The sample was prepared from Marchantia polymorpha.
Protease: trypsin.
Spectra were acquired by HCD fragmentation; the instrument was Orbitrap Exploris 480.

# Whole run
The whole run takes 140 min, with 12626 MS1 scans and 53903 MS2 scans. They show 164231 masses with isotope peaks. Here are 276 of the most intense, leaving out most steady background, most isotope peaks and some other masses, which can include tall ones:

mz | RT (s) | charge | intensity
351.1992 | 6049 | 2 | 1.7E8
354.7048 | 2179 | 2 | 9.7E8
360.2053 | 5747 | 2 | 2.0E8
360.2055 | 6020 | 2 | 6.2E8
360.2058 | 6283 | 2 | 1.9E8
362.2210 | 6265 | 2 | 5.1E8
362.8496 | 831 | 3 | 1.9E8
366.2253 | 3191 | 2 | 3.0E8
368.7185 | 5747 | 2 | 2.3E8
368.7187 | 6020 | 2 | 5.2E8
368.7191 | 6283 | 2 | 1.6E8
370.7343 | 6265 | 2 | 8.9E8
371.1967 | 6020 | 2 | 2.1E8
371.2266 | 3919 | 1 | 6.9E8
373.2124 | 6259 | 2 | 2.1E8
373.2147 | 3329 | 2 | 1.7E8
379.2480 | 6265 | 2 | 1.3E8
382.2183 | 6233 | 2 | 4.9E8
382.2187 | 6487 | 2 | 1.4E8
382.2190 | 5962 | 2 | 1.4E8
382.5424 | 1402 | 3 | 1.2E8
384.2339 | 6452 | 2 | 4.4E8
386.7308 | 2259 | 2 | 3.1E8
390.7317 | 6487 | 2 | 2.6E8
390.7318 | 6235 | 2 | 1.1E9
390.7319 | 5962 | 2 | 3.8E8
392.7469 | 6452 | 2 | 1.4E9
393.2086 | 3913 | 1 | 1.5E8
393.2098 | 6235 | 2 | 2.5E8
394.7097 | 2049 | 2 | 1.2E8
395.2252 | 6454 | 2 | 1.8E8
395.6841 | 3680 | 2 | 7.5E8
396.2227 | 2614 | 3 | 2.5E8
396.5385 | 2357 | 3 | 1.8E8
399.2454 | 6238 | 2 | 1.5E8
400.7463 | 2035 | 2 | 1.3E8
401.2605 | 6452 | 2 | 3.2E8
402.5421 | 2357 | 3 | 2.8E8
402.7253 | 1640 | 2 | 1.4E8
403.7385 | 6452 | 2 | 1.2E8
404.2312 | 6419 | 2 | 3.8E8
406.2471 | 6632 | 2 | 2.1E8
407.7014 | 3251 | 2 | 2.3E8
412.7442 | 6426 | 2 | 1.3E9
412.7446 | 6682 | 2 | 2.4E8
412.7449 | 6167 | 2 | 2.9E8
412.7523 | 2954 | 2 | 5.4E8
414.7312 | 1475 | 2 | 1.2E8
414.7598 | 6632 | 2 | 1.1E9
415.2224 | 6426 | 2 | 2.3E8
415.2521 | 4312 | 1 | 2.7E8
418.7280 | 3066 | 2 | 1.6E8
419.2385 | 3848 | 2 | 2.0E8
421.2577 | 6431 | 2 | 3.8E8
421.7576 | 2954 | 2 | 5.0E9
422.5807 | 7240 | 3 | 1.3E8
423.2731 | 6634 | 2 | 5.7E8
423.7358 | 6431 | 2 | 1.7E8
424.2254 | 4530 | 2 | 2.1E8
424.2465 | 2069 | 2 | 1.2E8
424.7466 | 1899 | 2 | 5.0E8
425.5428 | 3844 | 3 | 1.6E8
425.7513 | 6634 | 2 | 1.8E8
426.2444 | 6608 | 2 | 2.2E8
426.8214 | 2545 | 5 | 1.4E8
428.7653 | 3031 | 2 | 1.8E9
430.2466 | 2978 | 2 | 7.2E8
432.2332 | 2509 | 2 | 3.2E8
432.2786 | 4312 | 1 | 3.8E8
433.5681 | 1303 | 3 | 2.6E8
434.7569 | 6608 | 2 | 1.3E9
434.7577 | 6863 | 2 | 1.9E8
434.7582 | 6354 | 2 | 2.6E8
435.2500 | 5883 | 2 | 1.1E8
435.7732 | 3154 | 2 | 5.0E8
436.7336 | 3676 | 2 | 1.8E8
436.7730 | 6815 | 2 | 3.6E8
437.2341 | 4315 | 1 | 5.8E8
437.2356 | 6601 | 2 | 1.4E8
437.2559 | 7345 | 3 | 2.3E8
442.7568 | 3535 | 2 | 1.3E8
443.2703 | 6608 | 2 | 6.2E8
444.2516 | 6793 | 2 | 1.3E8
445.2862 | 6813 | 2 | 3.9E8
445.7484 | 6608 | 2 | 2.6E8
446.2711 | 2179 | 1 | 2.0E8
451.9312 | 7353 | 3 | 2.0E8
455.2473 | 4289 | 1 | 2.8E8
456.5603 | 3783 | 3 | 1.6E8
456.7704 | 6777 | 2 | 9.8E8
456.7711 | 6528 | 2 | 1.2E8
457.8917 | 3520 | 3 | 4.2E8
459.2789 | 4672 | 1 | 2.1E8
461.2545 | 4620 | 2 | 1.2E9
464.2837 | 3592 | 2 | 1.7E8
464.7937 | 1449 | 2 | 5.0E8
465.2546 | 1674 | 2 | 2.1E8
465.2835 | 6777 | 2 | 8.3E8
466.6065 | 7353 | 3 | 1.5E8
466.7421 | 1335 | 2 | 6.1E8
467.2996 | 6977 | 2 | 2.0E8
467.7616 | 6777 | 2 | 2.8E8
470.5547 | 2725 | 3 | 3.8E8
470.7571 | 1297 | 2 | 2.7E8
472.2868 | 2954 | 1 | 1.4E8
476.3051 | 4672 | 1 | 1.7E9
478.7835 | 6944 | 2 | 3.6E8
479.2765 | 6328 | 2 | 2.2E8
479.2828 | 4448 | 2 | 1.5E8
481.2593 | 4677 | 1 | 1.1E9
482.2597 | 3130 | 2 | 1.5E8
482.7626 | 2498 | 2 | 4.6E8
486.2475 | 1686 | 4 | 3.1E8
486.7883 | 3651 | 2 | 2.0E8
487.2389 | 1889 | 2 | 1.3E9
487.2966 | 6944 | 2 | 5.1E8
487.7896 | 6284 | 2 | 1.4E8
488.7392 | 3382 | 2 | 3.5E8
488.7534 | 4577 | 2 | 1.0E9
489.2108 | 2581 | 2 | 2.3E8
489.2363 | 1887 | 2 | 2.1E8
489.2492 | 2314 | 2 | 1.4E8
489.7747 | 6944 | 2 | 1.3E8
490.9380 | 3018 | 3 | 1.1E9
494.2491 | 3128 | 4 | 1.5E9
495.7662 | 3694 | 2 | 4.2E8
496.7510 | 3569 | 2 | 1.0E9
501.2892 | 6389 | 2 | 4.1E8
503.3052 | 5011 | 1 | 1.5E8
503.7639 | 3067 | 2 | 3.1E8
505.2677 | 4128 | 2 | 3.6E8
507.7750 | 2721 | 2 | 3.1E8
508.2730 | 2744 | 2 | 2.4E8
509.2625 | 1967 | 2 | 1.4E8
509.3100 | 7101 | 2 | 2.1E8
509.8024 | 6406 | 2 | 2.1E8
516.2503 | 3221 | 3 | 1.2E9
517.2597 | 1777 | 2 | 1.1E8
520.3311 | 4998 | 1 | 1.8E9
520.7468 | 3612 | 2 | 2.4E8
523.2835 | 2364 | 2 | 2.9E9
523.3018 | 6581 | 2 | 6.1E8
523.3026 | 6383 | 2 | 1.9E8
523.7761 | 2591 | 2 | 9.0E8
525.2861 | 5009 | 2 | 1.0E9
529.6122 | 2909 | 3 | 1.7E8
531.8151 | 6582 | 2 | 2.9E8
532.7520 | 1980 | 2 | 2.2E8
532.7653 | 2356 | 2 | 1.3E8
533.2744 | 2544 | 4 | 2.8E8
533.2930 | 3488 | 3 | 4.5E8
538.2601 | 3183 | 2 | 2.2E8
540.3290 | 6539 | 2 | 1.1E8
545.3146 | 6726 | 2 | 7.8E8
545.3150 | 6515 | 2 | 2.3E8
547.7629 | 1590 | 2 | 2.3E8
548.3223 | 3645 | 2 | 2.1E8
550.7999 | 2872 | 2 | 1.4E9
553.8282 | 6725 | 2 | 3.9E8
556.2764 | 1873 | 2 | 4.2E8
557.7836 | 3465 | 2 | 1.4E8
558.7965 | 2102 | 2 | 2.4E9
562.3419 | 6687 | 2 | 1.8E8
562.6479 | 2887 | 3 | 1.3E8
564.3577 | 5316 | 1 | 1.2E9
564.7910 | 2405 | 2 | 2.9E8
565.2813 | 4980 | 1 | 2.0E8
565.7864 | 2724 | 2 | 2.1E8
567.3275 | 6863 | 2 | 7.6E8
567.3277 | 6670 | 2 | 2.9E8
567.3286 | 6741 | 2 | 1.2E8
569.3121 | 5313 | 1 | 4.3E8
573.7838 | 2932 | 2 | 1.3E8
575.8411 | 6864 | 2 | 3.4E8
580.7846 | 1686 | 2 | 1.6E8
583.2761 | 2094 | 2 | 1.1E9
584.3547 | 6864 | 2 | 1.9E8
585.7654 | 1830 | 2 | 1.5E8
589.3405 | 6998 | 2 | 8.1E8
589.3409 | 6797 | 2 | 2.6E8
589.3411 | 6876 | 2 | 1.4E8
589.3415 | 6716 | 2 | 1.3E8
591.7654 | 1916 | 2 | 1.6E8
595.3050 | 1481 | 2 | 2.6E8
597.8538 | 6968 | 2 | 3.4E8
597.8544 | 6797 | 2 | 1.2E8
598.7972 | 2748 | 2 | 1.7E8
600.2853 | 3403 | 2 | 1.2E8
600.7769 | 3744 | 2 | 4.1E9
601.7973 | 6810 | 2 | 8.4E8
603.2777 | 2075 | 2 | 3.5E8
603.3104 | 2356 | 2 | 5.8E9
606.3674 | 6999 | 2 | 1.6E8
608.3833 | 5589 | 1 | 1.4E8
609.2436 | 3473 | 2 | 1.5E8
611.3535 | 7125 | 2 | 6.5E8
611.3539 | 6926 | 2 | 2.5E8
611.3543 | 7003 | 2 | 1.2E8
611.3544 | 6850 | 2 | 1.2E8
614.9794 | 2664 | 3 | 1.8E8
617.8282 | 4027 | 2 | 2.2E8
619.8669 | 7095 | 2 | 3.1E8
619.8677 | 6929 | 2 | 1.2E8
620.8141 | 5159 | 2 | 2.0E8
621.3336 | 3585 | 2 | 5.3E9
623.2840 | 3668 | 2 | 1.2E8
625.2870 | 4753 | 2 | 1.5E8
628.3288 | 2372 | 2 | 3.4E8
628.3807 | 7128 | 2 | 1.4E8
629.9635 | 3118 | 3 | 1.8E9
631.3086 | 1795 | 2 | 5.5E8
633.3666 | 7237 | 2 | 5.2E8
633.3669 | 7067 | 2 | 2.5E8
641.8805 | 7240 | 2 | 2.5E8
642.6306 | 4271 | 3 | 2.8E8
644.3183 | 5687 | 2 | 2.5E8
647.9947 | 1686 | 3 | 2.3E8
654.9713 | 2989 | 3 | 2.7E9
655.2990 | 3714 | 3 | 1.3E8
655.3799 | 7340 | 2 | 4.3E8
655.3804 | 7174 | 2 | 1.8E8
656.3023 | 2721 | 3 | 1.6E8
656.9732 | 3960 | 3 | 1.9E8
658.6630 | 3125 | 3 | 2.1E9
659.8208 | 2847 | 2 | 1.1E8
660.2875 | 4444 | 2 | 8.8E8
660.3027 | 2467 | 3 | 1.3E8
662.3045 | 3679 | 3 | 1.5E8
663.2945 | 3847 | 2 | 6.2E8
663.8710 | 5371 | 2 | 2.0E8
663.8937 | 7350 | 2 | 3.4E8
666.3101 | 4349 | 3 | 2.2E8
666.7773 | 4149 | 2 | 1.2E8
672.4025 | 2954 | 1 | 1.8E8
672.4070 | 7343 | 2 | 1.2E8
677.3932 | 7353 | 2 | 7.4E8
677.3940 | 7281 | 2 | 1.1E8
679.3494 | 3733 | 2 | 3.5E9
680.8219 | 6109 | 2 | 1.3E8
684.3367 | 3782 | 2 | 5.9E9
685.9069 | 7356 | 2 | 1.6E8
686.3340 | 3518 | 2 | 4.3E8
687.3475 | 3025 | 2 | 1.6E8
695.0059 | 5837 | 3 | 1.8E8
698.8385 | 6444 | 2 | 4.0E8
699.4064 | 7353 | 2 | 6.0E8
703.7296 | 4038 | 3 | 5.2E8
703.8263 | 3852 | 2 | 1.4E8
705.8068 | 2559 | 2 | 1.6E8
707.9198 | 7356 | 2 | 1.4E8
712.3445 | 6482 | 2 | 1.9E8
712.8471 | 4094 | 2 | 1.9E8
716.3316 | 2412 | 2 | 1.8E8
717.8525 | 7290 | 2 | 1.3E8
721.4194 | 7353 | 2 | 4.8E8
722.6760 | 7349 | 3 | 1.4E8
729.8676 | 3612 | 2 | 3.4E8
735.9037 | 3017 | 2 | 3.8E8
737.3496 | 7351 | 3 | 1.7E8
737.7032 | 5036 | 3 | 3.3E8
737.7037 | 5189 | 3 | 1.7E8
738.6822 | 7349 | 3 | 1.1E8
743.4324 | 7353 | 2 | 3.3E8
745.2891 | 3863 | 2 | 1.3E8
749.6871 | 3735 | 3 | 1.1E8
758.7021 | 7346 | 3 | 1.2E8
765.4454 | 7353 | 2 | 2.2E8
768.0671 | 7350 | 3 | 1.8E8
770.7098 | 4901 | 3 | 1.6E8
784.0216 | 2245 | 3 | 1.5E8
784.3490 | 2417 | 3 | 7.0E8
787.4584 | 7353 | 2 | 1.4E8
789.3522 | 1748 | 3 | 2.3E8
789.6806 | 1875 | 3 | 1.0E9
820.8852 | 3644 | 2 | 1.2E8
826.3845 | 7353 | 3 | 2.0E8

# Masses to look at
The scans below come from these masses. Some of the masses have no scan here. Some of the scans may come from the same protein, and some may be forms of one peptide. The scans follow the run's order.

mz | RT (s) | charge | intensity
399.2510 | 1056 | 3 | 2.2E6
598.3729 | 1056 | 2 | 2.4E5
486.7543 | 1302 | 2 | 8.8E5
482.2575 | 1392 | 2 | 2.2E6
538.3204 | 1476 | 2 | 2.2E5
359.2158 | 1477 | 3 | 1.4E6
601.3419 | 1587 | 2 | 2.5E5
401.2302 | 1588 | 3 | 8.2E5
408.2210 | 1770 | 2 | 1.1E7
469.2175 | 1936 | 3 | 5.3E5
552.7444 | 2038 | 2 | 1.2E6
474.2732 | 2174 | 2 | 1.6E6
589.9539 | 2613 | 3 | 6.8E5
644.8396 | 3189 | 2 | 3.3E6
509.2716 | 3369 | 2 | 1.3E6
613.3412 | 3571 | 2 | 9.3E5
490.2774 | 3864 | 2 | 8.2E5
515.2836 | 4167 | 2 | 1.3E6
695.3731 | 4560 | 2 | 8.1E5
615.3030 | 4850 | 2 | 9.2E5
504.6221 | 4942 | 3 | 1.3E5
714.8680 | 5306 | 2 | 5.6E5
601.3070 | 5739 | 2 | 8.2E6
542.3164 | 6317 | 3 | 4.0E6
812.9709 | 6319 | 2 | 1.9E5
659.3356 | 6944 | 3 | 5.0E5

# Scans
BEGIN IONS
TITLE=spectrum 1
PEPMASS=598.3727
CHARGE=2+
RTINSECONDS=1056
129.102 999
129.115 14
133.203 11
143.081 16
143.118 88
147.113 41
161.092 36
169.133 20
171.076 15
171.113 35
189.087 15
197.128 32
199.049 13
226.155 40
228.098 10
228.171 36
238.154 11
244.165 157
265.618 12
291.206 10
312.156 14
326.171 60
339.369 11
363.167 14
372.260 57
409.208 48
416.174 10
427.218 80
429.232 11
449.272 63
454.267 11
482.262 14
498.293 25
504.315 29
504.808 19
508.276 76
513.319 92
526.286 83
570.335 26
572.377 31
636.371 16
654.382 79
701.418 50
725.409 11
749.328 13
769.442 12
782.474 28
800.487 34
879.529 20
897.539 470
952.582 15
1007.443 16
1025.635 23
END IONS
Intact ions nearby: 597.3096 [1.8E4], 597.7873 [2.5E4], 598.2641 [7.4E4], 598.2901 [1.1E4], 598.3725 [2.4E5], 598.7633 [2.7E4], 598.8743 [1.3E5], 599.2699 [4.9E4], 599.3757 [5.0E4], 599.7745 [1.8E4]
Fragment matches:
147.113  y1 +K
244.165  y2 +P
372.260  y3 +K
572.377  y5 +TV
701.418  y6 +E
800.487  y7 +V
897.539  y8 +P
449.272  y8 2+
1025.635  y9 +K
513.319  y9 2+
171.113  b2 +AV
952.582  b9
129.102  y1-H2O
226.155  y2-H2O
782.474  y7-H2O
879.529  y8-H2O
504.315  y9-H2O 2+
504.808  y9-NH3 2+
143.118  a2
326.171  internal PVE
427.218  internal PVET
429.232  internal VETV
454.267  internal KPVE
526.286  internal PVETV
654.382  internal PVETVK
Possible identities: {"AVKPVETVKPK": "99%"}
Source protein: Srp40 C-terminal domain-containing protein (Mp_7g14560, A0AAF6BZL0)

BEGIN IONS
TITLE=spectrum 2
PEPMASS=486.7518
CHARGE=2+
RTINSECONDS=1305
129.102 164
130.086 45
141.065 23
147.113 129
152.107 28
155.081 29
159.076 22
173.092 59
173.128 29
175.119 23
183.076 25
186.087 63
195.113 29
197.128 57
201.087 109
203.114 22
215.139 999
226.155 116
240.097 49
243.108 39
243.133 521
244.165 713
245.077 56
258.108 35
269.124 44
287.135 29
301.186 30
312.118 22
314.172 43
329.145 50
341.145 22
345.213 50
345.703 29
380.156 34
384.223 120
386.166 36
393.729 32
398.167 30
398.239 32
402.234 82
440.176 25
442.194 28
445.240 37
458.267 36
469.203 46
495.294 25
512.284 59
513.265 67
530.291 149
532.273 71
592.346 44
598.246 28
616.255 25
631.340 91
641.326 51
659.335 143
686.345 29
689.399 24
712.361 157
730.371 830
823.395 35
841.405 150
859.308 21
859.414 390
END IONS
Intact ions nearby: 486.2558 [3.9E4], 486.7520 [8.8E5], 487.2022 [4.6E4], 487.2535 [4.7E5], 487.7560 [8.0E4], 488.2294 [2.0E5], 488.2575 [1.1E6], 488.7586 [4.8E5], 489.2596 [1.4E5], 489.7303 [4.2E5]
Fragment matches:
147.113  y1 +K
244.165  y2 +P
345.213  y3 +T
402.234  y4 +G
530.291  y5 +Q
659.335  y6 +E
730.371  y7 +A
859.414  y8 +E
243.133  b2 +LE
314.172  b3 +A
129.102  y1-H2O
130.086  y1-NH3
226.155  y2-H2O
384.223  y4-H2O
512.284  y5-H2O
513.265  y5-NH3
641.326  y6-H2O
712.361  y7-H2O
841.405  y8-H2O
215.139  a2
141.065  internal GT-H2O
159.076  internal GT
173.092  internal EA-CO
183.076  internal EA-H2O
201.087  internal EA
240.097  internal EQ-H2O
258.108  internal EQ
269.124  internal QGT-H2O
287.135  internal QGT
329.145  internal AEQ
386.166  internal AEQG
Possible identities: {"LEAEQGTPK": "99%"}
Source protein: Srp40 C-terminal domain-containing protein (Mp_7g14560, A0AAF6BZL0)
Probably mixed in: AGGGVVSGPSGK/2 at m/z 486.76, with b3 186.087, b4 243.108, y5 445.240, y6 532.273, y7 631.340

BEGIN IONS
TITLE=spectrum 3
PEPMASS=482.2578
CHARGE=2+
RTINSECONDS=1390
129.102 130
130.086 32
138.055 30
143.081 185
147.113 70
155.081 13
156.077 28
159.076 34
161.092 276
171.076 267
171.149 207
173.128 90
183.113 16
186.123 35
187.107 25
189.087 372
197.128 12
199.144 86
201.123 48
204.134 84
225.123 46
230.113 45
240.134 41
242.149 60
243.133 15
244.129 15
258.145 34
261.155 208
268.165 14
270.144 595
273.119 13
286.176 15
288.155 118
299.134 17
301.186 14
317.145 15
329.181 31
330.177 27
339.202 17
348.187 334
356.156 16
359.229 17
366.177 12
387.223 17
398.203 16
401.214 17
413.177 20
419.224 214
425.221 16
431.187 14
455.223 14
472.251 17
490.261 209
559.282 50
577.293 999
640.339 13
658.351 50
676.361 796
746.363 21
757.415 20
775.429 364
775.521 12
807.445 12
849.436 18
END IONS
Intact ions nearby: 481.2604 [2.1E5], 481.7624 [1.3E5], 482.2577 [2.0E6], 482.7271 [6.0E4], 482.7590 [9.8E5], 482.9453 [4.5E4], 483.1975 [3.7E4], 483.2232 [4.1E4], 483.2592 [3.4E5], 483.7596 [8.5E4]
Fragment matches:
147.113  y1 +K
204.134  y2 +G
261.155  y3 +G
348.187  y4 +S
419.224  y5 +A
490.261  y6 +A
577.293  y7 +S
676.361  y8 +V
775.429  y9 +V
189.087  b2 +ST
288.155  b3 +V
387.223  b4 +V
129.102  y1-H2O
130.086  y1-NH3
186.123  y2-H2O
187.107  y2-NH3
244.129  y3-NH3
330.177  y4-H2O
401.214  y5-H2O
472.251  y6-H2O
559.282  y7-H2O
658.351  y8-H2O
757.415  y9-H2O
171.076  b2-H2O
270.144  b3-H2O
161.092  a2
359.229  a4
143.081  internal AA
159.076  internal SA
171.149  internal VV-CO
173.128  internal TV-CO
183.113  internal TV-H2O
199.144  internal VV
201.123  internal TV
230.113  internal SAA
240.134  internal VSA-H2O
258.145  internal VSA
268.165  internal VVS-H2O
273.119  internal ASGG
286.176  internal VVS
317.145  internal SAAS
329.181  internal VSAA
Possible identities: {"STVVSAASGGK": "99%"}
Source protein: Srp40 C-terminal domain-containing protein (Mp_7g14560, A0AAF6BZL0)

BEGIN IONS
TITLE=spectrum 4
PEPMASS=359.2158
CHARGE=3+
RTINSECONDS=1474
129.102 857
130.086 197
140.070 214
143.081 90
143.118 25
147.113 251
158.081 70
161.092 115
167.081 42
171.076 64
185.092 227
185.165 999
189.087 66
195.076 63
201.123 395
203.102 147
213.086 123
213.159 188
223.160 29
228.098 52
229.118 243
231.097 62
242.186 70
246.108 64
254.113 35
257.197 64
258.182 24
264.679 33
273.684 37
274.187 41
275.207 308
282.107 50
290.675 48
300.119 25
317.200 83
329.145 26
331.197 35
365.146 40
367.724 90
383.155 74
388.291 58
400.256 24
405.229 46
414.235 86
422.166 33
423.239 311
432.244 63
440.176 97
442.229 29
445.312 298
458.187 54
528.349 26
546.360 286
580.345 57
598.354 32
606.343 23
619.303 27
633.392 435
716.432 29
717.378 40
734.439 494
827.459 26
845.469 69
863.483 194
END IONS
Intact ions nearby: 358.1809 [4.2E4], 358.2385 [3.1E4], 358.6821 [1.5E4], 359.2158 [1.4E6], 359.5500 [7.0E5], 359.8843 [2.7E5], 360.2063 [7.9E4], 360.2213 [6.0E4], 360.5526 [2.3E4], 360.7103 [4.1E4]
Fragment matches:
147.113  y1 +K
275.207  y2 +K
388.291  y3 +L
445.312  y4 +G
223.160  y4 2+
546.360  y5 +T
273.684  y5 2+
633.392  y6 +S
317.200  y6 2+
734.439  y7 +T
367.724  y7 2+
863.483  y8 +E
432.244  y8 2+
213.159  b2 +LV
129.102  y1-H2O
130.086  y1-NH3
257.197  y2-H2O
258.182  y2-NH3
528.349  y5-H2O
264.679  y5-H2O 2+
716.432  y7-H2O
845.469  y8-H2O
423.239  y8-H2O 2+
185.165  a2
161.092  internal TS-CO
171.076  internal TS-H2O
189.087  internal TS
201.123  internal VE-CO
203.102  internal ET-CO
213.086  internal ET-H2O
228.098  internal STG-H2O
229.118  internal VE
231.097  internal ET
242.186  internal LK
246.108  internal STG
400.256  internal TGLK
Possible identities: {"LVETSTGLKK": "99%"}
Source protein: Major facilitator superfamily (MFS) profile domain-containing protein (AXG93_1550s1000, A0A176WRP5)

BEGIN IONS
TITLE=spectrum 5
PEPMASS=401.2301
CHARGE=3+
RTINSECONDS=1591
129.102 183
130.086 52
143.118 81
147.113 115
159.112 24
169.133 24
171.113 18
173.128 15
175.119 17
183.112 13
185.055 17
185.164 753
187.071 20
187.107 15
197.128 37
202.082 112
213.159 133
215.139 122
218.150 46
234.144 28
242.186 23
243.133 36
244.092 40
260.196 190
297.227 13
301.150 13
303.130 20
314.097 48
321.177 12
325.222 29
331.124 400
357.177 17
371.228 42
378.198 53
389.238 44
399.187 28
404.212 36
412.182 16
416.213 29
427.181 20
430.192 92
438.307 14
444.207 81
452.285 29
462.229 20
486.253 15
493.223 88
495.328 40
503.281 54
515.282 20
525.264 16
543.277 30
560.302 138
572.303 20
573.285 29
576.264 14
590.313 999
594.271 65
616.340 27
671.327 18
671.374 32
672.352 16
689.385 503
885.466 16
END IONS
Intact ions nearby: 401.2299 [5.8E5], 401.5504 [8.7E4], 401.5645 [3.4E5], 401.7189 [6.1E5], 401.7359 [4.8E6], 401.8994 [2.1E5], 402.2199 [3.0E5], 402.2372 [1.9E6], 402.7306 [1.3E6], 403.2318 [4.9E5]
Fragment matches:
147.113  y1 +K
234.144  y2 +S
321.177  y3 +S
378.198  y4 +G
493.223  y5 +N[Deamidated]
594.271  y6 +T
171.113  b2 +AV
495.328  b5 +KPV
129.102  y1-H2O
130.086  y1-NH3
576.264  y6-H2O
885.466  y9-H2O
143.118  a2
Possible identities: {"AVKPVLTN[Deamidated]GSSK": "90%"}
Source protein: Srp40 C-terminal domain-containing protein (Mp_7g14560, A0AAF6BZL0)

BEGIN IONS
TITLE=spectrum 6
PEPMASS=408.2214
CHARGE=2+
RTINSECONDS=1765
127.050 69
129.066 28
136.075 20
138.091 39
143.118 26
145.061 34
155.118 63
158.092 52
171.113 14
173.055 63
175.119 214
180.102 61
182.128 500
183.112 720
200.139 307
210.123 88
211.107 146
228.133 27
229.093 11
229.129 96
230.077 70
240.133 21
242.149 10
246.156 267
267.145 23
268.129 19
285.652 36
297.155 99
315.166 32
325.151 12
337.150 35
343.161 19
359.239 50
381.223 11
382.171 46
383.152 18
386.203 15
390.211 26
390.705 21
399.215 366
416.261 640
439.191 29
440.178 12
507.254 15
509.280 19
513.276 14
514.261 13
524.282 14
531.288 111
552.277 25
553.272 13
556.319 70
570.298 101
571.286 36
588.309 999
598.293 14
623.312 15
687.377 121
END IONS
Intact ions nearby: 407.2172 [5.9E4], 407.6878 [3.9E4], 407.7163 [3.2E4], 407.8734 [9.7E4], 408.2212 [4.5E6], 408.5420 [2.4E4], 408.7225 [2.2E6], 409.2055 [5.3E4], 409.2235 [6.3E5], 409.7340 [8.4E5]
Fragment matches:
175.119  y1 +R
246.156  y2 +A
359.239  y3 +I
416.261  y4 +G
531.288  y5 +D
588.309  y6 +G
687.377  y7 +V
228.133  b2 +QV
158.092  y1-NH3
229.129  y2-NH3
513.276  y5-H2O
514.261  y5-NH3
571.286  y6-NH3
285.652  y6-H2O 2+
210.123  b2-H2O
211.107  b2-NH3
267.145  b3-H2O
268.129  b3-NH3
382.171  b4-H2O
383.152  b4-NH3
439.191  b5-H2O
440.178  b5-NH3
552.277  b6-H2O
623.312  b7-H2O
200.139  a2
399.215  parent-H2O 2+
143.118  internal GI-CO
145.061  internal GD-CO
171.113  internal GI
173.055  internal GD
230.077  internal GDG
242.149  internal GIA
343.161  internal GDGI
Possible identities: {"QVGDGIAR": "99%"}
Source protein: ATP synthase subunit alpha, chloroplastic (atpA, P06283)

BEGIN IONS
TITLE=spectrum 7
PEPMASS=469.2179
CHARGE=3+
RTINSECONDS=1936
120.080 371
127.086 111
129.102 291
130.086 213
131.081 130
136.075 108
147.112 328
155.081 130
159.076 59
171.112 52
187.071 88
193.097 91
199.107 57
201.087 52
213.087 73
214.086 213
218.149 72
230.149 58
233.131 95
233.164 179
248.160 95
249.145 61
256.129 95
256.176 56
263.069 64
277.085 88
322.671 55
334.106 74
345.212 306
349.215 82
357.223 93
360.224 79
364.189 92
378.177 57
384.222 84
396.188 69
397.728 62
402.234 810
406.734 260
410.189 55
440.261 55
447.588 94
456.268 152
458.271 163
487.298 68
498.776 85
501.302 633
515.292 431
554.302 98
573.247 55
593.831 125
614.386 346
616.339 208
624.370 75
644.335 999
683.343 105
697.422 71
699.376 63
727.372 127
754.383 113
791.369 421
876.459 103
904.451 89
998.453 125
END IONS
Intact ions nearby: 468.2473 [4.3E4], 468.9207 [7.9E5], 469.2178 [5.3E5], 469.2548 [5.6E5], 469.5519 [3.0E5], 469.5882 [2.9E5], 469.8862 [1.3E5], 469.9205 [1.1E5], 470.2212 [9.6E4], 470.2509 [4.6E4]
Fragment matches:
147.112  y1 +K
218.149  y2 +A
360.224  y4 +AA
249.145  y5 2+ +H
554.302  y6 +G
683.343  y7 +E
754.383  y8 +A
998.453  y10 +DE
573.247  y11 2+ +M[Oxidation]
129.102  y1-H2O
130.086  y1-NH3
233.164  a2
120.080  Imm-F
Possible identities: {"IFM[Oxidation]DEAEGHAAAK": "99%"}
Source protein: Glycosyltransferase (AXG93_4343s1480, A0A176VUA5)

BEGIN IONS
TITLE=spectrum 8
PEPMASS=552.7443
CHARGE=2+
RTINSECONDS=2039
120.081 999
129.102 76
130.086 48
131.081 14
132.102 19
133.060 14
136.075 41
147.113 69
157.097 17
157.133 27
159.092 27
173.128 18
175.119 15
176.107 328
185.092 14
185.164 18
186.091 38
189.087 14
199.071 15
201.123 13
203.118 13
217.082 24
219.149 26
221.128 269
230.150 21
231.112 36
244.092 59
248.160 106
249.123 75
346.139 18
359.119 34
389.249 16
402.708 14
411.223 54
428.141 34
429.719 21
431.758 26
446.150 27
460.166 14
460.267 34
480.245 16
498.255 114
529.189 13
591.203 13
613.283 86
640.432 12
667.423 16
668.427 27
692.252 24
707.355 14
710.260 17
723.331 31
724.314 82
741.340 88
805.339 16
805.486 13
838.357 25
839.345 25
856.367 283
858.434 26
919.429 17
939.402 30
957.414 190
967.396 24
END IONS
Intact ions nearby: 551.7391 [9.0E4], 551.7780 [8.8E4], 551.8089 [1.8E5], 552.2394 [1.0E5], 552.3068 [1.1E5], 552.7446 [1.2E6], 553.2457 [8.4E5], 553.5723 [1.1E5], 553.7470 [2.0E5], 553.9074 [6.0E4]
Fragment matches:
147.113  y1 +K
248.160  y2 +T
411.223  y3 +Y
498.255  y4 +S
613.283  y5 +D
741.340  y6 +Q
856.367  y7 +D
957.414  y8 +T
249.123  b2 +FT
129.102  y1-H2O
130.086  y1-NH3
230.150  y2-H2O
480.245  y4-H2O
723.331  y6-H2O
724.314  y6-NH3
838.357  y7-H2O
839.345  y7-NH3
939.402  y8-H2O
231.112  b2-H2O
346.139  b3-H2O
221.128  a2
189.087  internal TD-CO
199.071  internal TD-H2O
217.082  internal TD
244.092  internal DQ
359.119  internal DQD
446.150  internal DQDS
460.166  internal TDQD
120.081  Imm-F
136.075  Imm-Y
Possible identities: {"FTDQDSYTK": "99%"}
Source protein: Myb-like domain-containing protein (AXG93_3102s1010, A0A176WA73)

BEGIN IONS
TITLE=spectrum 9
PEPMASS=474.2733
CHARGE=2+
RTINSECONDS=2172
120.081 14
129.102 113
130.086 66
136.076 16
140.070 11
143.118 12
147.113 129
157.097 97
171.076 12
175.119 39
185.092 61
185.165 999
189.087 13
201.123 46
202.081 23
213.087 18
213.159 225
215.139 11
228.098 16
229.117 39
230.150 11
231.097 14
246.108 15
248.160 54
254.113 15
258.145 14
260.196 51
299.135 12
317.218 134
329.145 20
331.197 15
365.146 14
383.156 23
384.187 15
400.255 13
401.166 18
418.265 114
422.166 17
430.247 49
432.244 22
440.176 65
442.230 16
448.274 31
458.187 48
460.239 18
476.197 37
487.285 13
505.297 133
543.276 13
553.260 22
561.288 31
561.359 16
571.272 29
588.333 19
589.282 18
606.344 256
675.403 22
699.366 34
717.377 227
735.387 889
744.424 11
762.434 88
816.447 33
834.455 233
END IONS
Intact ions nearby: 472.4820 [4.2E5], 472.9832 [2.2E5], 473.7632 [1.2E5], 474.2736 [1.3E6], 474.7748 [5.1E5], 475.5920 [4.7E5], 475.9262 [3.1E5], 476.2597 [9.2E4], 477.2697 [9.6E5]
Compared with scan 4, the neutral mass is about 128.09 Da lighter. The peaks in common include that scan's b2 and y1. Moved by the same mass: scan 4's y3 to 260.196 (y2 here), y4 to 317.218 (y3 here), y5 to 418.265 (y4 here), y6 to 505.297 (y5 here), y7 to 606.344 (y6 here).
Fragment matches:
147.113  y1 +K
260.196  y2 +L
317.218  y3 +G
418.265  y4 +T
505.297  y5 +S
606.344  y6 +T
735.387  y7 +E
834.455  y8 +V
213.159  b2 +LV
129.102  y1-H2O
130.086  y1-NH3
400.255  y4-H2O
201.123  y4-NH3 2+
487.285  y5-H2O
588.333  y6-H2O
717.377  y7-H2O
816.447  y8-H2O
185.165  a2
171.076  internal TS-H2O
189.087  internal TS
213.087  internal ET-H2O
228.098  internal STG-H2O
229.117  internal VE
231.097  internal ET
246.108  internal STG
Possible identities: {"LVETSTGLK": "99%"}
Source protein: Major facilitator superfamily (MFS) profile domain-containing protein (AXG93_1550s1000, A0A176WRP5)

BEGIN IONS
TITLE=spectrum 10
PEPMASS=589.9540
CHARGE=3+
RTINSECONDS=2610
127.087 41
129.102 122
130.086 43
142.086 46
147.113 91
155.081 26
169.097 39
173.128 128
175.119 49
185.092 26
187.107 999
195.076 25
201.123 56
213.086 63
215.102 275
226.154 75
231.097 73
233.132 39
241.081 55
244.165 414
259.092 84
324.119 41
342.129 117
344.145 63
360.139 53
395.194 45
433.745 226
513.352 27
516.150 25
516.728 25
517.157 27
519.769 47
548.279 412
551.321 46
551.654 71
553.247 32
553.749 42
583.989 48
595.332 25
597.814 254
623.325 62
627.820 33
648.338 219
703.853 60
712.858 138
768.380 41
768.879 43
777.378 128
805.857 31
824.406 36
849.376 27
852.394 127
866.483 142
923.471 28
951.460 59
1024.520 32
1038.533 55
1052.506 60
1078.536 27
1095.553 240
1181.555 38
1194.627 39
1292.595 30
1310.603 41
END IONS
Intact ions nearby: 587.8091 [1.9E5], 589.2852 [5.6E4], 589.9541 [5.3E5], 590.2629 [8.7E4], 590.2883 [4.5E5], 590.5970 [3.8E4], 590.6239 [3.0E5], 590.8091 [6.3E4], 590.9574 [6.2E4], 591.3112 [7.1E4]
Fragment matches:
147.113  y1 +K
244.165  y2 +P
866.483  y9
433.745  y9 2+
1038.533  y11 +GN[Deamidated]
519.769  y11 2+
1095.553  y12 +G
548.279  y12 2+
1194.627  y13 +V
597.814  y13 2+
648.338  y14 2+ +T
712.858  y15 2+ +E
777.378  y16 2+ +E
215.102  b2 +DV
344.145  b3 +E
129.102  y1-H2O
130.086  y1-NH3
226.154  y2-H2O
703.853  y15-H2O 2+
768.380  y16-H2O 2+
187.107  a2
127.087  internal GP-CO
155.081  internal GP
169.097  internal AP
173.128  internal TV-CO
185.092  internal PS
201.123  internal TV
213.086  internal ET-H2O
231.097  internal ET
241.081  internal EE-H2O
259.092  internal EE
342.129  internal EET-H2O
360.139  internal EET
768.879  y16-H2O 2+ isotope
Possible identities: {"DVEETVGGN[Deamidated]GPRPSGAPK": "98%"}
Source protein: Myb-like domain-containing protein (AXG93_3102s1010, A0A176WA73)

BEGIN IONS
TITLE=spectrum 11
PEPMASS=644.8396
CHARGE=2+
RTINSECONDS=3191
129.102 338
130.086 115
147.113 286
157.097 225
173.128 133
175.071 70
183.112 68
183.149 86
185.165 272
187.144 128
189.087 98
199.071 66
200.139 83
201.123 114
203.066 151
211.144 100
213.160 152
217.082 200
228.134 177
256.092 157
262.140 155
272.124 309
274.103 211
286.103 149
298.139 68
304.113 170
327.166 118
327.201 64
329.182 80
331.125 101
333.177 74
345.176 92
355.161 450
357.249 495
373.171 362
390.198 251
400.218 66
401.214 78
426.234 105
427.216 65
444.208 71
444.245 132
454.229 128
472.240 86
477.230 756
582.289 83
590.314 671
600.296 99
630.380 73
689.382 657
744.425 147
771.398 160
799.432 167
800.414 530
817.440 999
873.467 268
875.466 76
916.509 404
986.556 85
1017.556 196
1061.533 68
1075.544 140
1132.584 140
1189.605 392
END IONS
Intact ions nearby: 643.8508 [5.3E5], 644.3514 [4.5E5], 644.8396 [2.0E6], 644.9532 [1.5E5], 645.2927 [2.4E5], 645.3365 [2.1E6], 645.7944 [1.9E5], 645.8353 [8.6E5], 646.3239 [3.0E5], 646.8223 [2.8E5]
Fragment matches:
147.113  y1 +K
262.140  y2 +D
333.177  y3 +A
390.198  y4 +G
477.230  y5 +S
590.314  y6 +I
689.382  y7 +V
817.440  y8 +Q
916.509  y9 +V
1017.556  y10 +T
1132.584  y11 +D
1189.605  y12 +G
157.097  b2 +VG
272.124  b3 +D
373.171  b4 +T
472.240  b5 +V
600.296  b6 +Q
130.086  y1-NH3
799.432  y8-H2O
800.414  y8-NH3
400.218  y8-H2O 2+
355.161  b4-H2O
454.229  b5-H2O
582.289  b6-H2O
129.102  a2
345.176  a4
444.245  a5
173.128  internal TV-CO
183.112  internal TV-H2O
185.165  internal VI-CO
189.087  internal DT-CO
199.071  internal DT-H2O
200.139  internal VQ-CO
201.123  internal TV
213.160  internal VI
217.082  internal DT
228.134  internal VQ
256.092  internal GDT-H2O
274.103  internal GDT
327.201  internal VQV
329.182  internal TVQ
331.125  internal SGAD
444.208  internal DTVQ
Possible identities: {"VGDTVQVISGADK": "99%"}
Source protein: KOW domain-containing protein (AXG93_1440s1090, A0A176W331)
Probably mixed in: SDTLENSSVPIK/2 at m/z 645.33, with b2 203.066, b3 304.113, y3 357.249, y6 630.380, y7 744.425, y8 873.467, y9 986.556

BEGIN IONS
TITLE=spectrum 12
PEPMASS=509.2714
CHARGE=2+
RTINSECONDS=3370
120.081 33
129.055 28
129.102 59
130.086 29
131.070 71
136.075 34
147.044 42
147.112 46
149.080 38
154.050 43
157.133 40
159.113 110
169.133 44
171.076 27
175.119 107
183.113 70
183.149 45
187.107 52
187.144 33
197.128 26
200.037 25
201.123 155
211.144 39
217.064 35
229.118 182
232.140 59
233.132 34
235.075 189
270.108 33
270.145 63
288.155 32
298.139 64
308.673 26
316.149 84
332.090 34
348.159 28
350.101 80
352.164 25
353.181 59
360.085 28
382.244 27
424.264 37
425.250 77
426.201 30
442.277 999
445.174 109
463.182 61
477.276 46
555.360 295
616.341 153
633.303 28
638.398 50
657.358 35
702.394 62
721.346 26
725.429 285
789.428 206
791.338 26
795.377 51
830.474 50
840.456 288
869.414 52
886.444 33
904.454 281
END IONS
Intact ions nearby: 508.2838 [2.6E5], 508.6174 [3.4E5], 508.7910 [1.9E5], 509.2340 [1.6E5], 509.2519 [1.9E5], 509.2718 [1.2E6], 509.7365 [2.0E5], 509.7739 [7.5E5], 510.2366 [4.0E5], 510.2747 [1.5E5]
Fragment matches:
175.119  y1 +R
232.140  y2 +G
442.277  y4 +PI
555.360  y5 +I
702.394  y6 +M[Oxidation]
789.428  y7 +S
904.454  y8 +D
229.118  b2 +ID
316.149  b3 +S
463.182  b4 +M[Oxidation]
424.264  y4-H2O
425.250  y4-NH3
638.398  y6-CH4SO
725.429  y7-CH4SO
840.456  y8-CH4SO
886.444  y8-H2O
298.139  b3-H2O
445.174  b4-H2O
201.123  a2
288.155  a3
477.276  parent-CH4SO 2+
183.149  internal IP-CO
211.144  internal IP
217.064  internal SM[Oxidation]-H2O
235.075  internal SM[Oxidation]
332.090  internal DSM[Oxidation]-H2O
348.159  internal SM[Oxidation]I
350.101  internal DSM[Oxidation]
Possible identities: {"IDSM[Oxidation]IPIGR": "99%"}
Source protein: ATP synthase subunit alpha, chloroplastic (atpA, P06283)

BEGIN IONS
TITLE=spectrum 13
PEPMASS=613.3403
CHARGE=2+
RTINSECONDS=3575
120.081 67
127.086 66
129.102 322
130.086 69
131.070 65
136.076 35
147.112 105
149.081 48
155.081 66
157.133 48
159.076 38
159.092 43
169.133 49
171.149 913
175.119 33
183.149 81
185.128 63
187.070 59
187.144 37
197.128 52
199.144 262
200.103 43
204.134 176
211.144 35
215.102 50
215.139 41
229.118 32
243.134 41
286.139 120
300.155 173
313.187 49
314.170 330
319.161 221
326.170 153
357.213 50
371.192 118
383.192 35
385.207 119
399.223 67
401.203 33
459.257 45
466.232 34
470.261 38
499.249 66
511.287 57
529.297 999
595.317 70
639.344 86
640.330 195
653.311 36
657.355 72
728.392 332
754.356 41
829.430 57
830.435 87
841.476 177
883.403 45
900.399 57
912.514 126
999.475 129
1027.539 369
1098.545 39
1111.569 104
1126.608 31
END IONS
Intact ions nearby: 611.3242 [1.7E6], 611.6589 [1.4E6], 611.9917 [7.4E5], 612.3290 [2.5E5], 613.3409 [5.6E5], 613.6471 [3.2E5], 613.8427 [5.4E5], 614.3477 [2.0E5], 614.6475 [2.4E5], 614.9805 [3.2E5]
Fragment matches:
147.112  y1 +K
204.134  y2 +G
319.161  y3 +D
529.297  y5 +PI
657.355  y6 +Q
728.392  y7 +A
841.476  y8 +L
912.514  y9 +A
1027.539  y10 +N[Deamidated]
1126.608  y11 +V
199.144  b2 +VV
314.170  b3 +N[Deamidated]
385.207  b4 +A
129.102  y1-H2O
130.086  y1-NH3
511.287  y5-H2O
639.344  y6-H2O
640.330  y6-NH3
171.149  a2
357.213  a4
157.133  internal AL-CO
159.076  internal N[Deamidated]A-CO
183.149  internal PI-CO
185.128  internal AL
187.070  internal N[Deamidated]A
200.103  internal AQ
211.144  internal PI
215.102  internal VN[Deamidated]
229.118  internal ID
286.139  internal VN[Deamidated]A
300.155  internal N[Deamidated]AL
313.187  internal LAQ
326.170  internal PID
371.192  internal N[Deamidated]ALA
383.192  internal PIDG
399.223  internal VN[Deamidated]AL
Possible identities: {"VVN[Deamidated]ALAQPIDGK": "99%"}
Source protein: ATP synthase subunit alpha, chloroplastic (atpA, P06283)

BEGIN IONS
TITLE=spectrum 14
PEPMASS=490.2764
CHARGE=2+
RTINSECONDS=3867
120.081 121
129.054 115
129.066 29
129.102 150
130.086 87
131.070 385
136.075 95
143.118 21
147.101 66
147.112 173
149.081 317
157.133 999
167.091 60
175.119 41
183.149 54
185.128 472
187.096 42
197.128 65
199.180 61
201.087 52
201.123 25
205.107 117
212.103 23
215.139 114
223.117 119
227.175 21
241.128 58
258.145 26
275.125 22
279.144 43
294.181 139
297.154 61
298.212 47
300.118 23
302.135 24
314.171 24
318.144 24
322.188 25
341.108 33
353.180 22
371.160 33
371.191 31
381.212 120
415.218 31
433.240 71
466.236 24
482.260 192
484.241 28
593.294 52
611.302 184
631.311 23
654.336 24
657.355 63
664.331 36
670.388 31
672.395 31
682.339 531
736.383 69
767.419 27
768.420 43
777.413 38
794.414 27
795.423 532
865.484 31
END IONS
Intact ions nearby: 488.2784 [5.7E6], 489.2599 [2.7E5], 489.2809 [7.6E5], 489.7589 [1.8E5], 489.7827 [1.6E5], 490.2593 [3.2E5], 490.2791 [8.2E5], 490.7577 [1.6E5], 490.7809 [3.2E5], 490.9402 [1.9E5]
Fragment matches:
147.112  y1 +K
294.181  y2 +F
381.212  y3 +S
482.260  y4 +T
611.302  y5 +E
682.339  y6 +A
795.423  y7 +L
185.128  b2 +AL
298.212  b3 +L
129.102  y1-H2O
130.086  y1-NH3
593.294  y5-H2O
664.331  y6-H2O
777.413  y7-H2O
157.133  a2
199.180  internal LL-CO
201.087  internal AE
227.175  internal LL
302.135  internal AET
314.171  internal LAE
415.218  internal LAET
120.081  Imm-F
Possible identities: {"ALLAETSFK": "99%"}
Source protein: Srp40 C-terminal domain-containing protein (Mp_7g14560, A0AAF6BZL0)

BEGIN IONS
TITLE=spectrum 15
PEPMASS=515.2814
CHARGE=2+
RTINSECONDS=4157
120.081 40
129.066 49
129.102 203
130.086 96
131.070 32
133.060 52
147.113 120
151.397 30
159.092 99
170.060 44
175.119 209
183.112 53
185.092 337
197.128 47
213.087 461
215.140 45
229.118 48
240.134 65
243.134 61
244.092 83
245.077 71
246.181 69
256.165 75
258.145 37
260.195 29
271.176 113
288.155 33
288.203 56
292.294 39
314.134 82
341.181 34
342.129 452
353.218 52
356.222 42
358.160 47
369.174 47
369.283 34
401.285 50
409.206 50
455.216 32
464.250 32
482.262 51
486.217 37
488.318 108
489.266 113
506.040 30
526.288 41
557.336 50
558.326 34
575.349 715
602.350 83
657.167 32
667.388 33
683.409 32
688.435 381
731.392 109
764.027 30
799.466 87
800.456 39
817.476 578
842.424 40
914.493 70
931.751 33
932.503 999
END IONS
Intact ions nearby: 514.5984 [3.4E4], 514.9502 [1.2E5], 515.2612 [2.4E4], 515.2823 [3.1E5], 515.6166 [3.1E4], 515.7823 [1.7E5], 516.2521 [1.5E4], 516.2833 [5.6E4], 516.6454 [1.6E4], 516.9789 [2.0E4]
Fragment matches:
175.119  y1 +R
288.203  y2 +I
401.285  y3 +I
488.318  y4 +S
575.349  y5 +S
688.435  y6 +I
817.476  y7 +E
932.503  y8 +D
213.087  b2 +PD
342.129  b3 +E
455.216  b4 +I
271.176  y2-NH3
557.336  y5-H2O
558.326  y5-NH3
799.466  y7-H2O
800.456  y7-NH3
914.493  y8-H2O
185.092  a2
314.134  a3
215.140  internal EI-CO
243.134  internal EI
245.077  internal DE
288.155  internal ISS
358.160  internal DEI
Possible identities: {"PDEISSIIR": "99%"}
Source protein: ATP synthase subunit alpha, chloroplastic (atpA, P06283)

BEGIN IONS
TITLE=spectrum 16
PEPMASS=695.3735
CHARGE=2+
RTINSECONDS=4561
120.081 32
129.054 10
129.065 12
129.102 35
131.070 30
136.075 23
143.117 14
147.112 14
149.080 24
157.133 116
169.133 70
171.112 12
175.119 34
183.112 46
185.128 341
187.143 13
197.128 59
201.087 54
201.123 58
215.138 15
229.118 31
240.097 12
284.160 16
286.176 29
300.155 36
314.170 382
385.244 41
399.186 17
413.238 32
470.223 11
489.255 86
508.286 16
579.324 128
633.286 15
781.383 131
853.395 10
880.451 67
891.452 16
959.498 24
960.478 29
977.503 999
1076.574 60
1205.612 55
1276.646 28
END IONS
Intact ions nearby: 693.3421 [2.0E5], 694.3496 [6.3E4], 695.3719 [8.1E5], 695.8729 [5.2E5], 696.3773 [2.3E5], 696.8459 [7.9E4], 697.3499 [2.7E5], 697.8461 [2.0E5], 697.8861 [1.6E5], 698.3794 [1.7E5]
Fragment matches:
175.119  y1 +R
508.286  y4 +YLG
579.324  y5 +A
781.383  y7 +SD
880.451  y8 +V
977.503  y9 +P
489.255  y9 2+
1076.574  y10 +V
1205.612  y11 +Q[Deamidated]
1276.646  y12 +A
185.128  b2 +IA
314.170  b3 +Q[Deamidated]
413.238  b4 +V
959.498  y9-H2O
960.478  y9-NH3
157.133  a2
286.176  a3
385.244  a4
143.117  internal LG-CO
169.133  internal VP-CO
171.112  internal LG
197.128  internal VP
201.087  internal AQ[Deamidated]
201.123  internal Q[Deamidated]V-CO
229.118  internal Q[Deamidated]V
284.160  internal PVS
300.155  internal AQ[Deamidated]V
399.186  internal PVSD
470.223  internal PVSDA
633.286  internal PVSDAY
136.075  Imm-Y
Possible identities: {"IAQ[Deamidated]VPVSDAYLGR": "99%"}
Source protein: a variant or close relative of ATP synthase subunit alpha, chloroplastic (atpA, P06283)

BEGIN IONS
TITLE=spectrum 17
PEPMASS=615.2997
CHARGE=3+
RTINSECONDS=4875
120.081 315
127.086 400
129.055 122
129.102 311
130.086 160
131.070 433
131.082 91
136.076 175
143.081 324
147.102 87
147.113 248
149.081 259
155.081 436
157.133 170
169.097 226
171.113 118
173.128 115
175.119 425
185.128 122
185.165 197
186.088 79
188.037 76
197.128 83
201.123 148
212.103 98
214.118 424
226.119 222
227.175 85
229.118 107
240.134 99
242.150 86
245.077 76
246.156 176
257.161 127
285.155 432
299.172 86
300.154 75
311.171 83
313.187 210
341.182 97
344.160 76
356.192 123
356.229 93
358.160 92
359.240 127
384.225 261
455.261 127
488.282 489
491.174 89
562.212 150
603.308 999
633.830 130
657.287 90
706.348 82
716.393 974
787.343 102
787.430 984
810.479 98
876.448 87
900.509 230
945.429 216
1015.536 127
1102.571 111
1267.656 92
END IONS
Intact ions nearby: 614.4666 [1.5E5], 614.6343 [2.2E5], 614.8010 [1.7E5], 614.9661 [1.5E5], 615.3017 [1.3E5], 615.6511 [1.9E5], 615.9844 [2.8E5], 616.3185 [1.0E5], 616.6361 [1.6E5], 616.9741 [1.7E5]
Fragment matches: -
Possible identities: no confident match

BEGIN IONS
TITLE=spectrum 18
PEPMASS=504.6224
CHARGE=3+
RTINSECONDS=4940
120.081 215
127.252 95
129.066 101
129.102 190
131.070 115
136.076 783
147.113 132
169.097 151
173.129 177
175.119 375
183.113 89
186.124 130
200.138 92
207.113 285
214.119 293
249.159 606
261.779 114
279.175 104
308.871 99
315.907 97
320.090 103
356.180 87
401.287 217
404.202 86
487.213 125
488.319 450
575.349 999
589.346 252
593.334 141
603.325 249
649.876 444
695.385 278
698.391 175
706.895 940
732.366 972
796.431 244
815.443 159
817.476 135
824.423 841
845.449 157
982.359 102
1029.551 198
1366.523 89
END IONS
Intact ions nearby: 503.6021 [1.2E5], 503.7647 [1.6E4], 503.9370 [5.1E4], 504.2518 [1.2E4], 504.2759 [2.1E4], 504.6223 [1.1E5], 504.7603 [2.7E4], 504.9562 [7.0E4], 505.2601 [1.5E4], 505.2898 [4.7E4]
Relative to scan 15, this peptide measures about 482.30 Da heavier. Recurring here: scan 15's y1, y3, y4, y5 and y7. Shifted by that mass: scan 15's b2 to 695.385 (b6 here), b3 to 824.423 (b7 here).
Fragment matches:
175.119  y1 +R
401.287  y3 +II
488.319  y4 +S
575.349  y5 +S
817.476  y7 +EI
1029.551  y9 +PD
593.334  y10 2+ +R
649.876  y11 2+ +I
706.895  y12 2+ +N
214.119  b2 +VN
695.385  b6
824.423  b7 +E
279.175  y5-H2O 2+
698.391  y12-NH3 2+
404.202  b7-NH3 2+
186.124  a2
796.431  a7
Possible identities: {"VNIRPDEISSIIR": "99%"}
Source protein: ATP synthase subunit alpha, chloroplastic (atpA, P06283)

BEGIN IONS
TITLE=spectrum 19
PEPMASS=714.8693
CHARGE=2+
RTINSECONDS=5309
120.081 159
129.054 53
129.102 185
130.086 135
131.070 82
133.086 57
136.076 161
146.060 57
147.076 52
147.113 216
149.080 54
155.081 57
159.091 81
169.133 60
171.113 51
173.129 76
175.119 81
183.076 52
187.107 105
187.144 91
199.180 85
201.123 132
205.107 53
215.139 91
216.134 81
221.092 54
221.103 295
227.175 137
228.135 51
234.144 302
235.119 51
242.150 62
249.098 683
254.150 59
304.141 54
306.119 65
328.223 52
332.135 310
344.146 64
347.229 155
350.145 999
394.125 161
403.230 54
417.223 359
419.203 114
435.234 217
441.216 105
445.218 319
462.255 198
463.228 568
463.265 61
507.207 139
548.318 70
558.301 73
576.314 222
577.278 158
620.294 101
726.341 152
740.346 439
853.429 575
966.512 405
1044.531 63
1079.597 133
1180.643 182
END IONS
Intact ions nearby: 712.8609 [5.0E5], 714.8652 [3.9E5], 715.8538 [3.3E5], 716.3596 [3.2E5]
Fragment matches:
147.113  y1 +K
234.144  y2 +S
347.229  y3 +L
462.255  y4 +D
577.278  y5 +D
740.346  y6 +Y
853.429  y7 +I
966.512  y8 +I
1079.597  y9 +L
1180.643  y10 +T
249.098  b2 +[Gln->pyro-Glu]-QH
350.145  b3 +T
463.228  b4 +L
576.314  b5 +I
129.102  y1-H2O
130.086  y1-NH3
216.134  y2-H2O
332.135  b3-H2O
445.218  b4-H2O
558.301  b5-H2O
221.103  a2
435.234  a4
548.318  a5
173.129  internal LS-CO
187.144  internal TL-CO
199.180  internal LI-CO
201.123  internal LS
215.139  internal TL
227.175  internal LI
328.223  internal TLI
344.146  internal DDL
394.125  internal YDD
507.207  internal IYDD
136.076  Imm-Y
Possible identities: {"[Gln->pyro-Glu]-QHTLIIYDDLSK": "99%"}
Source protein: ATP synthase subunit alpha, chloroplastic (atpA, P06283)

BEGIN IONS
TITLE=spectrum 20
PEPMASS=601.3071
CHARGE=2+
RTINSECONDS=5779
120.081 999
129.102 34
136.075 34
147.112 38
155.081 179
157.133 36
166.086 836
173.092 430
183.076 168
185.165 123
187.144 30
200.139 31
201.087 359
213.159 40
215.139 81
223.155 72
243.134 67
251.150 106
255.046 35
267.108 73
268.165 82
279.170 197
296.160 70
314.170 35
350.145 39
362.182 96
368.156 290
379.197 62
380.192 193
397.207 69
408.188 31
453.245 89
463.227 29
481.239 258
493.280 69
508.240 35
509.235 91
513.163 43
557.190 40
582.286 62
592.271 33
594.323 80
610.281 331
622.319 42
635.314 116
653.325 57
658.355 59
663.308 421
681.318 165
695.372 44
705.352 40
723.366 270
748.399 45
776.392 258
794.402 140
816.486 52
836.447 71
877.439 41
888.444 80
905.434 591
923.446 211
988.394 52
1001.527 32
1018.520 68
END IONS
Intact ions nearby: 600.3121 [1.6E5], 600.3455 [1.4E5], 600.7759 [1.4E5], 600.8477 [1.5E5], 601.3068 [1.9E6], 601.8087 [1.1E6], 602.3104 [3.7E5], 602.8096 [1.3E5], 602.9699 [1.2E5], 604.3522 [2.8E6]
Fragment matches:
166.086  y1 +F
279.170  y2 +L
658.355  y5 +HIE
888.444  y7 +TE
1001.527  y8 +I
201.087  b2 +EA
314.170  b3 +I
681.318  b6 +TEH
794.402  b7 +I
923.446  b8 +E
183.076  b2-H2O
296.160  b3-H2O
397.207  b4-H2O
663.308  b6-H2O
776.392  b7-H2O
905.434  b8-H2O
1018.520  b9-H2O
173.092  a2
653.325  a6
187.144  internal IT-CO
215.139  internal IT
223.155  internal HI-CO
243.134  internal IE
251.150  internal HI
267.108  internal EH
350.145  internal TEH-H2O
362.182  internal EHI-H2O
368.156  internal TEH
380.192  internal EHI
481.239  internal ITEH
493.280  internal HIEL
509.235  internal EHIE
120.081  Imm-F
Possible identities: {"EAITEHIELF": "99%"}
Source protein: ATP synthase subunit alpha, chloroplastic (atpA, P06283)

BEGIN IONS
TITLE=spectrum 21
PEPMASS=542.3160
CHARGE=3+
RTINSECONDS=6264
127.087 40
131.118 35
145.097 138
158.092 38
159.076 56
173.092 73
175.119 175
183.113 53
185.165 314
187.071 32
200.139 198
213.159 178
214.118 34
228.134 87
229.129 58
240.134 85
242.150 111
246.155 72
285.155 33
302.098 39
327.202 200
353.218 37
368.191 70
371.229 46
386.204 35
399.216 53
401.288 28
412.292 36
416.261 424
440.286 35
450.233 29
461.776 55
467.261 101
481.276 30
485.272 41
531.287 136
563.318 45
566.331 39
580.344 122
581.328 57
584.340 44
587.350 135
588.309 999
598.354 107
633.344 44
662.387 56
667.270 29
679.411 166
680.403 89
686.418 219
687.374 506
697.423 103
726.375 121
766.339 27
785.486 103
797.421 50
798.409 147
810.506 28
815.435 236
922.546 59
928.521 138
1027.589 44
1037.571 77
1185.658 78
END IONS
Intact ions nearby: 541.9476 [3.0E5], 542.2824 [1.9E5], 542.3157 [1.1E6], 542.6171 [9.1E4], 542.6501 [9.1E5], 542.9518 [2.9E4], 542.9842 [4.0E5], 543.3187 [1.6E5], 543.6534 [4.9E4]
Relative to scan 6, this peptide measures about 809.50 Da heavier. The peaks in common include that scan's y1, y2, y4, y5, y6 and y7.
Fragment matches:
175.119  y1 +R
246.155  y2 +A
416.261  y4 +GI
531.287  y5 +D
588.309  y6 +G
687.374  y7 +V
815.435  y8 +Q
928.521  y9 +L
1027.589  y10 +V
1185.658  y12 +GT
213.159  b2 +IV
327.202  b3 +N
440.286  b4 +I
598.354  b6 +GT
697.423  b7 +V
810.506  b8 +L
158.092  y1-NH3
229.129  y2-NH3
797.421  y8-H2O
798.409  y8-NH3
399.216  y8-H2O 2+
580.344  b6-H2O
581.328  b6-NH3
679.411  b7-H2O
680.403  b7-NH3
185.165  a2
412.292  a4
159.076  internal GT
200.139  internal NI-CO
214.118  internal VN
228.134  internal NI
242.150  internal LQ
285.155  internal NIG
371.229  internal IGTV
386.204  internal NIGT
Possible identities: {"IVNIGTVLQVGDGIAR": "99%"}
Source protein: ATP synthase subunit alpha, chloroplastic (atpA, P06283)
Probably mixed in: ATGEDLDHVVGELLR/3 at m/z 541.95, with b2 173.092, y3 401.288, y5 587.350, y6 686.418, y7 785.486, y8 922.546, y9 1037.571

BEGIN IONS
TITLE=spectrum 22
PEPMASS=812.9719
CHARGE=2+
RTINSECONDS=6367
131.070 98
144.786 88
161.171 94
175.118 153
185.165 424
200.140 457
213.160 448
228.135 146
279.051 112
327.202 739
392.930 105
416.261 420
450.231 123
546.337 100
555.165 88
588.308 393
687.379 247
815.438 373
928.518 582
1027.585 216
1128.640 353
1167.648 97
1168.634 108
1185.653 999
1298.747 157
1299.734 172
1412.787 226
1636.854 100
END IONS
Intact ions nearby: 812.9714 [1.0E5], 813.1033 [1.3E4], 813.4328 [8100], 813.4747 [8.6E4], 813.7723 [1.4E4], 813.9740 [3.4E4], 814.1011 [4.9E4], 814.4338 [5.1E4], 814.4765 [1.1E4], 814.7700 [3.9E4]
The same neutral mass as scan 21, in a different charge state, but 2 min later. Recurring here: scan 21's y1, y4, y6, y7, y8, y9, y10 and y12.
Fragment matches:
175.118  y1 +R
416.261  y4 +GIA
588.308  y6 +GD
687.379  y7 +V
815.438  y8 +Q
928.518  y9 +L
1027.585  y10 +V
1128.640  y11 +T
1185.653  y12 +G
1298.747  y13 +I
1412.787  y14 +N
213.160  b2 +IV
327.202  b3 +N
1167.648  y12-H2O
1168.634  y12-NH3
185.165  a2
200.140  internal NI-CO
228.135  internal NI
Possible identities: {"IVNIGTVLQVGDGIAR": "99%"}
Source protein: ATP synthase subunit alpha, chloroplastic (atpA, P06283)

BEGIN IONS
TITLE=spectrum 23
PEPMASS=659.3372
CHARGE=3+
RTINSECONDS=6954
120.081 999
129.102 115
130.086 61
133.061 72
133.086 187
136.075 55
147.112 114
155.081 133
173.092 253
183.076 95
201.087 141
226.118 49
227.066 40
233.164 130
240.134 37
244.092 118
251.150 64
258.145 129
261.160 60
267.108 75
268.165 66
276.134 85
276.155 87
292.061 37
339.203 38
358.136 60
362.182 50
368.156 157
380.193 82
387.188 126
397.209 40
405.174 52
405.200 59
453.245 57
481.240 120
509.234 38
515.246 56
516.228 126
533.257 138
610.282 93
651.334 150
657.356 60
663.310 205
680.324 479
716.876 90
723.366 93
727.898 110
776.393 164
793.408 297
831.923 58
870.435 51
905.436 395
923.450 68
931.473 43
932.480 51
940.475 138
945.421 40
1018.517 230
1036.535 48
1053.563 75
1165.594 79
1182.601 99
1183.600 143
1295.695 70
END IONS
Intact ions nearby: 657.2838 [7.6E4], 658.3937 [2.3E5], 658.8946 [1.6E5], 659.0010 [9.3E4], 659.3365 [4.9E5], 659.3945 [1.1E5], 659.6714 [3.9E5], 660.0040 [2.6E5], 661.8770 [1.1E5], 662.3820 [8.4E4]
Against scan 20, this peptide measures about 774.39 Da heavier. Shared peaks include scan 20's b2 and b8. Shifted by that mass: scan 20's y1 to 940.475 (y7 here), y2 to 1053.563 (y8 here).
Fragment matches:
147.112  y1 +K
276.155  y2 +E
405.200  y3 +E
533.257  y4 +Q
680.324  y5 +F
793.408  y6 +L
397.209  y6 2+
940.475  y7 +F
1053.563  y8 +L
1182.601  y9 +E
1295.695  y10 +I
716.876  y11 2+ +H
831.923  y13 2+ +TE
201.087  b2 +EA
923.450  b8
1036.535  b9 +L
1183.600  b10 +F
129.102  y1-H2O
130.086  y1-NH3
258.145  y2-H2O
387.188  y3-H2O
515.246  y4-H2O
516.228  y4-NH3
183.076  b2-H2O
663.310  b6-H2O
776.393  b7-H2O
905.436  b8-H2O
1018.517  b9-H2O
1165.594  b10-H2O
173.092  a2
233.164  internal LF-CO
251.150  internal HI
261.160  internal LF
267.108  internal EH
276.134  internal FQ
362.182  internal EHI-H2O
368.156  internal TEH
380.193  internal EHI
405.174  internal FQE
481.240  internal ITEH
509.234  internal EHIE
120.081  Imm-F
Possible identities: {"EAITEHIELFLFQEEK": "99%"}
Source protein: ATP synthase subunit alpha, chloroplastic (atpA, P06283)

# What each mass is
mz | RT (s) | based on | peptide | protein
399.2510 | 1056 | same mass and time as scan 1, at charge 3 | AVKPVETVKPK | Srp40 C-terminal domain-containing protein (A0AAF6BZL0)
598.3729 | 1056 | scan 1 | AVKPVETVKPK | Srp40 C-terminal domain-containing protein (A0AAF6BZL0)
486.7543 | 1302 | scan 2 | LEAEQGTPK | Srp40 C-terminal domain-containing protein (A0AAF6BZL0)
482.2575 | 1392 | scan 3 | STVVSAASGGK | Srp40 C-terminal domain-containing protein (A0AAF6BZL0)
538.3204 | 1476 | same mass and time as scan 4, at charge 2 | LVETSTGLKK | Major facilitator superfamily (MFS) profile domain-containing protein (A0A176WRP5)
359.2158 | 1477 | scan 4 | LVETSTGLKK | Major facilitator superfamily (MFS) profile domain-containing protein (A0A176WRP5)
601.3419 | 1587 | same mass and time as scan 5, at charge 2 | AVKPVLTN[Deamidated]GSSK | Srp40 C-terminal domain-containing protein (A0AAF6BZL0)
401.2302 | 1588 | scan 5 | AVKPVLTN[Deamidated]GSSK | Srp40 C-terminal domain-containing protein (A0AAF6BZL0)
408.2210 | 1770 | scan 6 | QVGDGIAR | atpA
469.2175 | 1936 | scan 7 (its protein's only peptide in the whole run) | IFM[Oxidation]DEAEGHAAAK | Glycosyltransferase (A0A176VUA5) (rests on one peptide)
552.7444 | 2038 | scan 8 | FTDQDSYTK | Myb-like domain-containing protein (A0A176WA73)
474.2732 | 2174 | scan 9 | LVETSTGLK | Major facilitator superfamily (MFS) profile domain-containing protein (A0A176WRP5)
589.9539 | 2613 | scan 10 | DVEETVGGN[Deamidated]GPRPSGAPK | Myb-like domain-containing protein (A0A176WA73)
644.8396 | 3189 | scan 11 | VGDTVQVISGADK | KOW domain-containing protein (A0A176W331)
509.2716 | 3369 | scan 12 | IDSM[Oxidation]IPIGR | atpA
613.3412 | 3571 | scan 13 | VVN[Deamidated]ALAQPIDGK | atpA
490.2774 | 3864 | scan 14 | ALLAETSFK | Srp40 C-terminal domain-containing protein (A0AAF6BZL0)
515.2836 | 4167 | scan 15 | PDEISSIIR | atpA
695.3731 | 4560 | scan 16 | IAQ[Deamidated]VPVSDAYLGR | a variant or close relative of atpA
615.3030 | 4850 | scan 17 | unknown | -
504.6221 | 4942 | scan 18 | VNIRPDEISSIIR | atpA
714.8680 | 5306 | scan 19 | [Gln->pyro-Glu]-QHTLIIYDDLSK | atpA
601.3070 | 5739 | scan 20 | EAITEHIELF | atpA
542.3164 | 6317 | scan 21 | IVNIGTVLQVGDGIAR | atpA
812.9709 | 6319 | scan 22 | IVNIGTVLQVGDGIAR | atpA
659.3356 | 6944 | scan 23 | EAITEHIELFLFQEEK | atpA

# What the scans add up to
- Scans 1, 2, 3, 5 and 14: 5 peptides of Srp40 C-terminal domain-containing protein (Mp_7g14560, A0AAF6BZL0). These scans cover residues 44-52, 123-134, 442-452, 526-536 and 701-709 of its 790 residues.
- Scans 4 and 9: 2 peptides of Major facilitator superfamily (MFS) profile domain-containing protein (AXG93_1550s1000, A0A176WRP5). These scans cover residues 225-234 of its 661 residues.
- Scans 6, 12, 13, 15, 16, 18, 19, 20, 21, 22 and 23: 10 peptides of ATP synthase subunit alpha, chloroplastic (atpA, P06283) or of its close relatives.
- Scans 8 and 10: 2 peptides of Myb-like domain-containing protein (AXG93_3102s1010, A0A176WA73). These scans cover residues 192-209 and 281-289 of its 399 residues.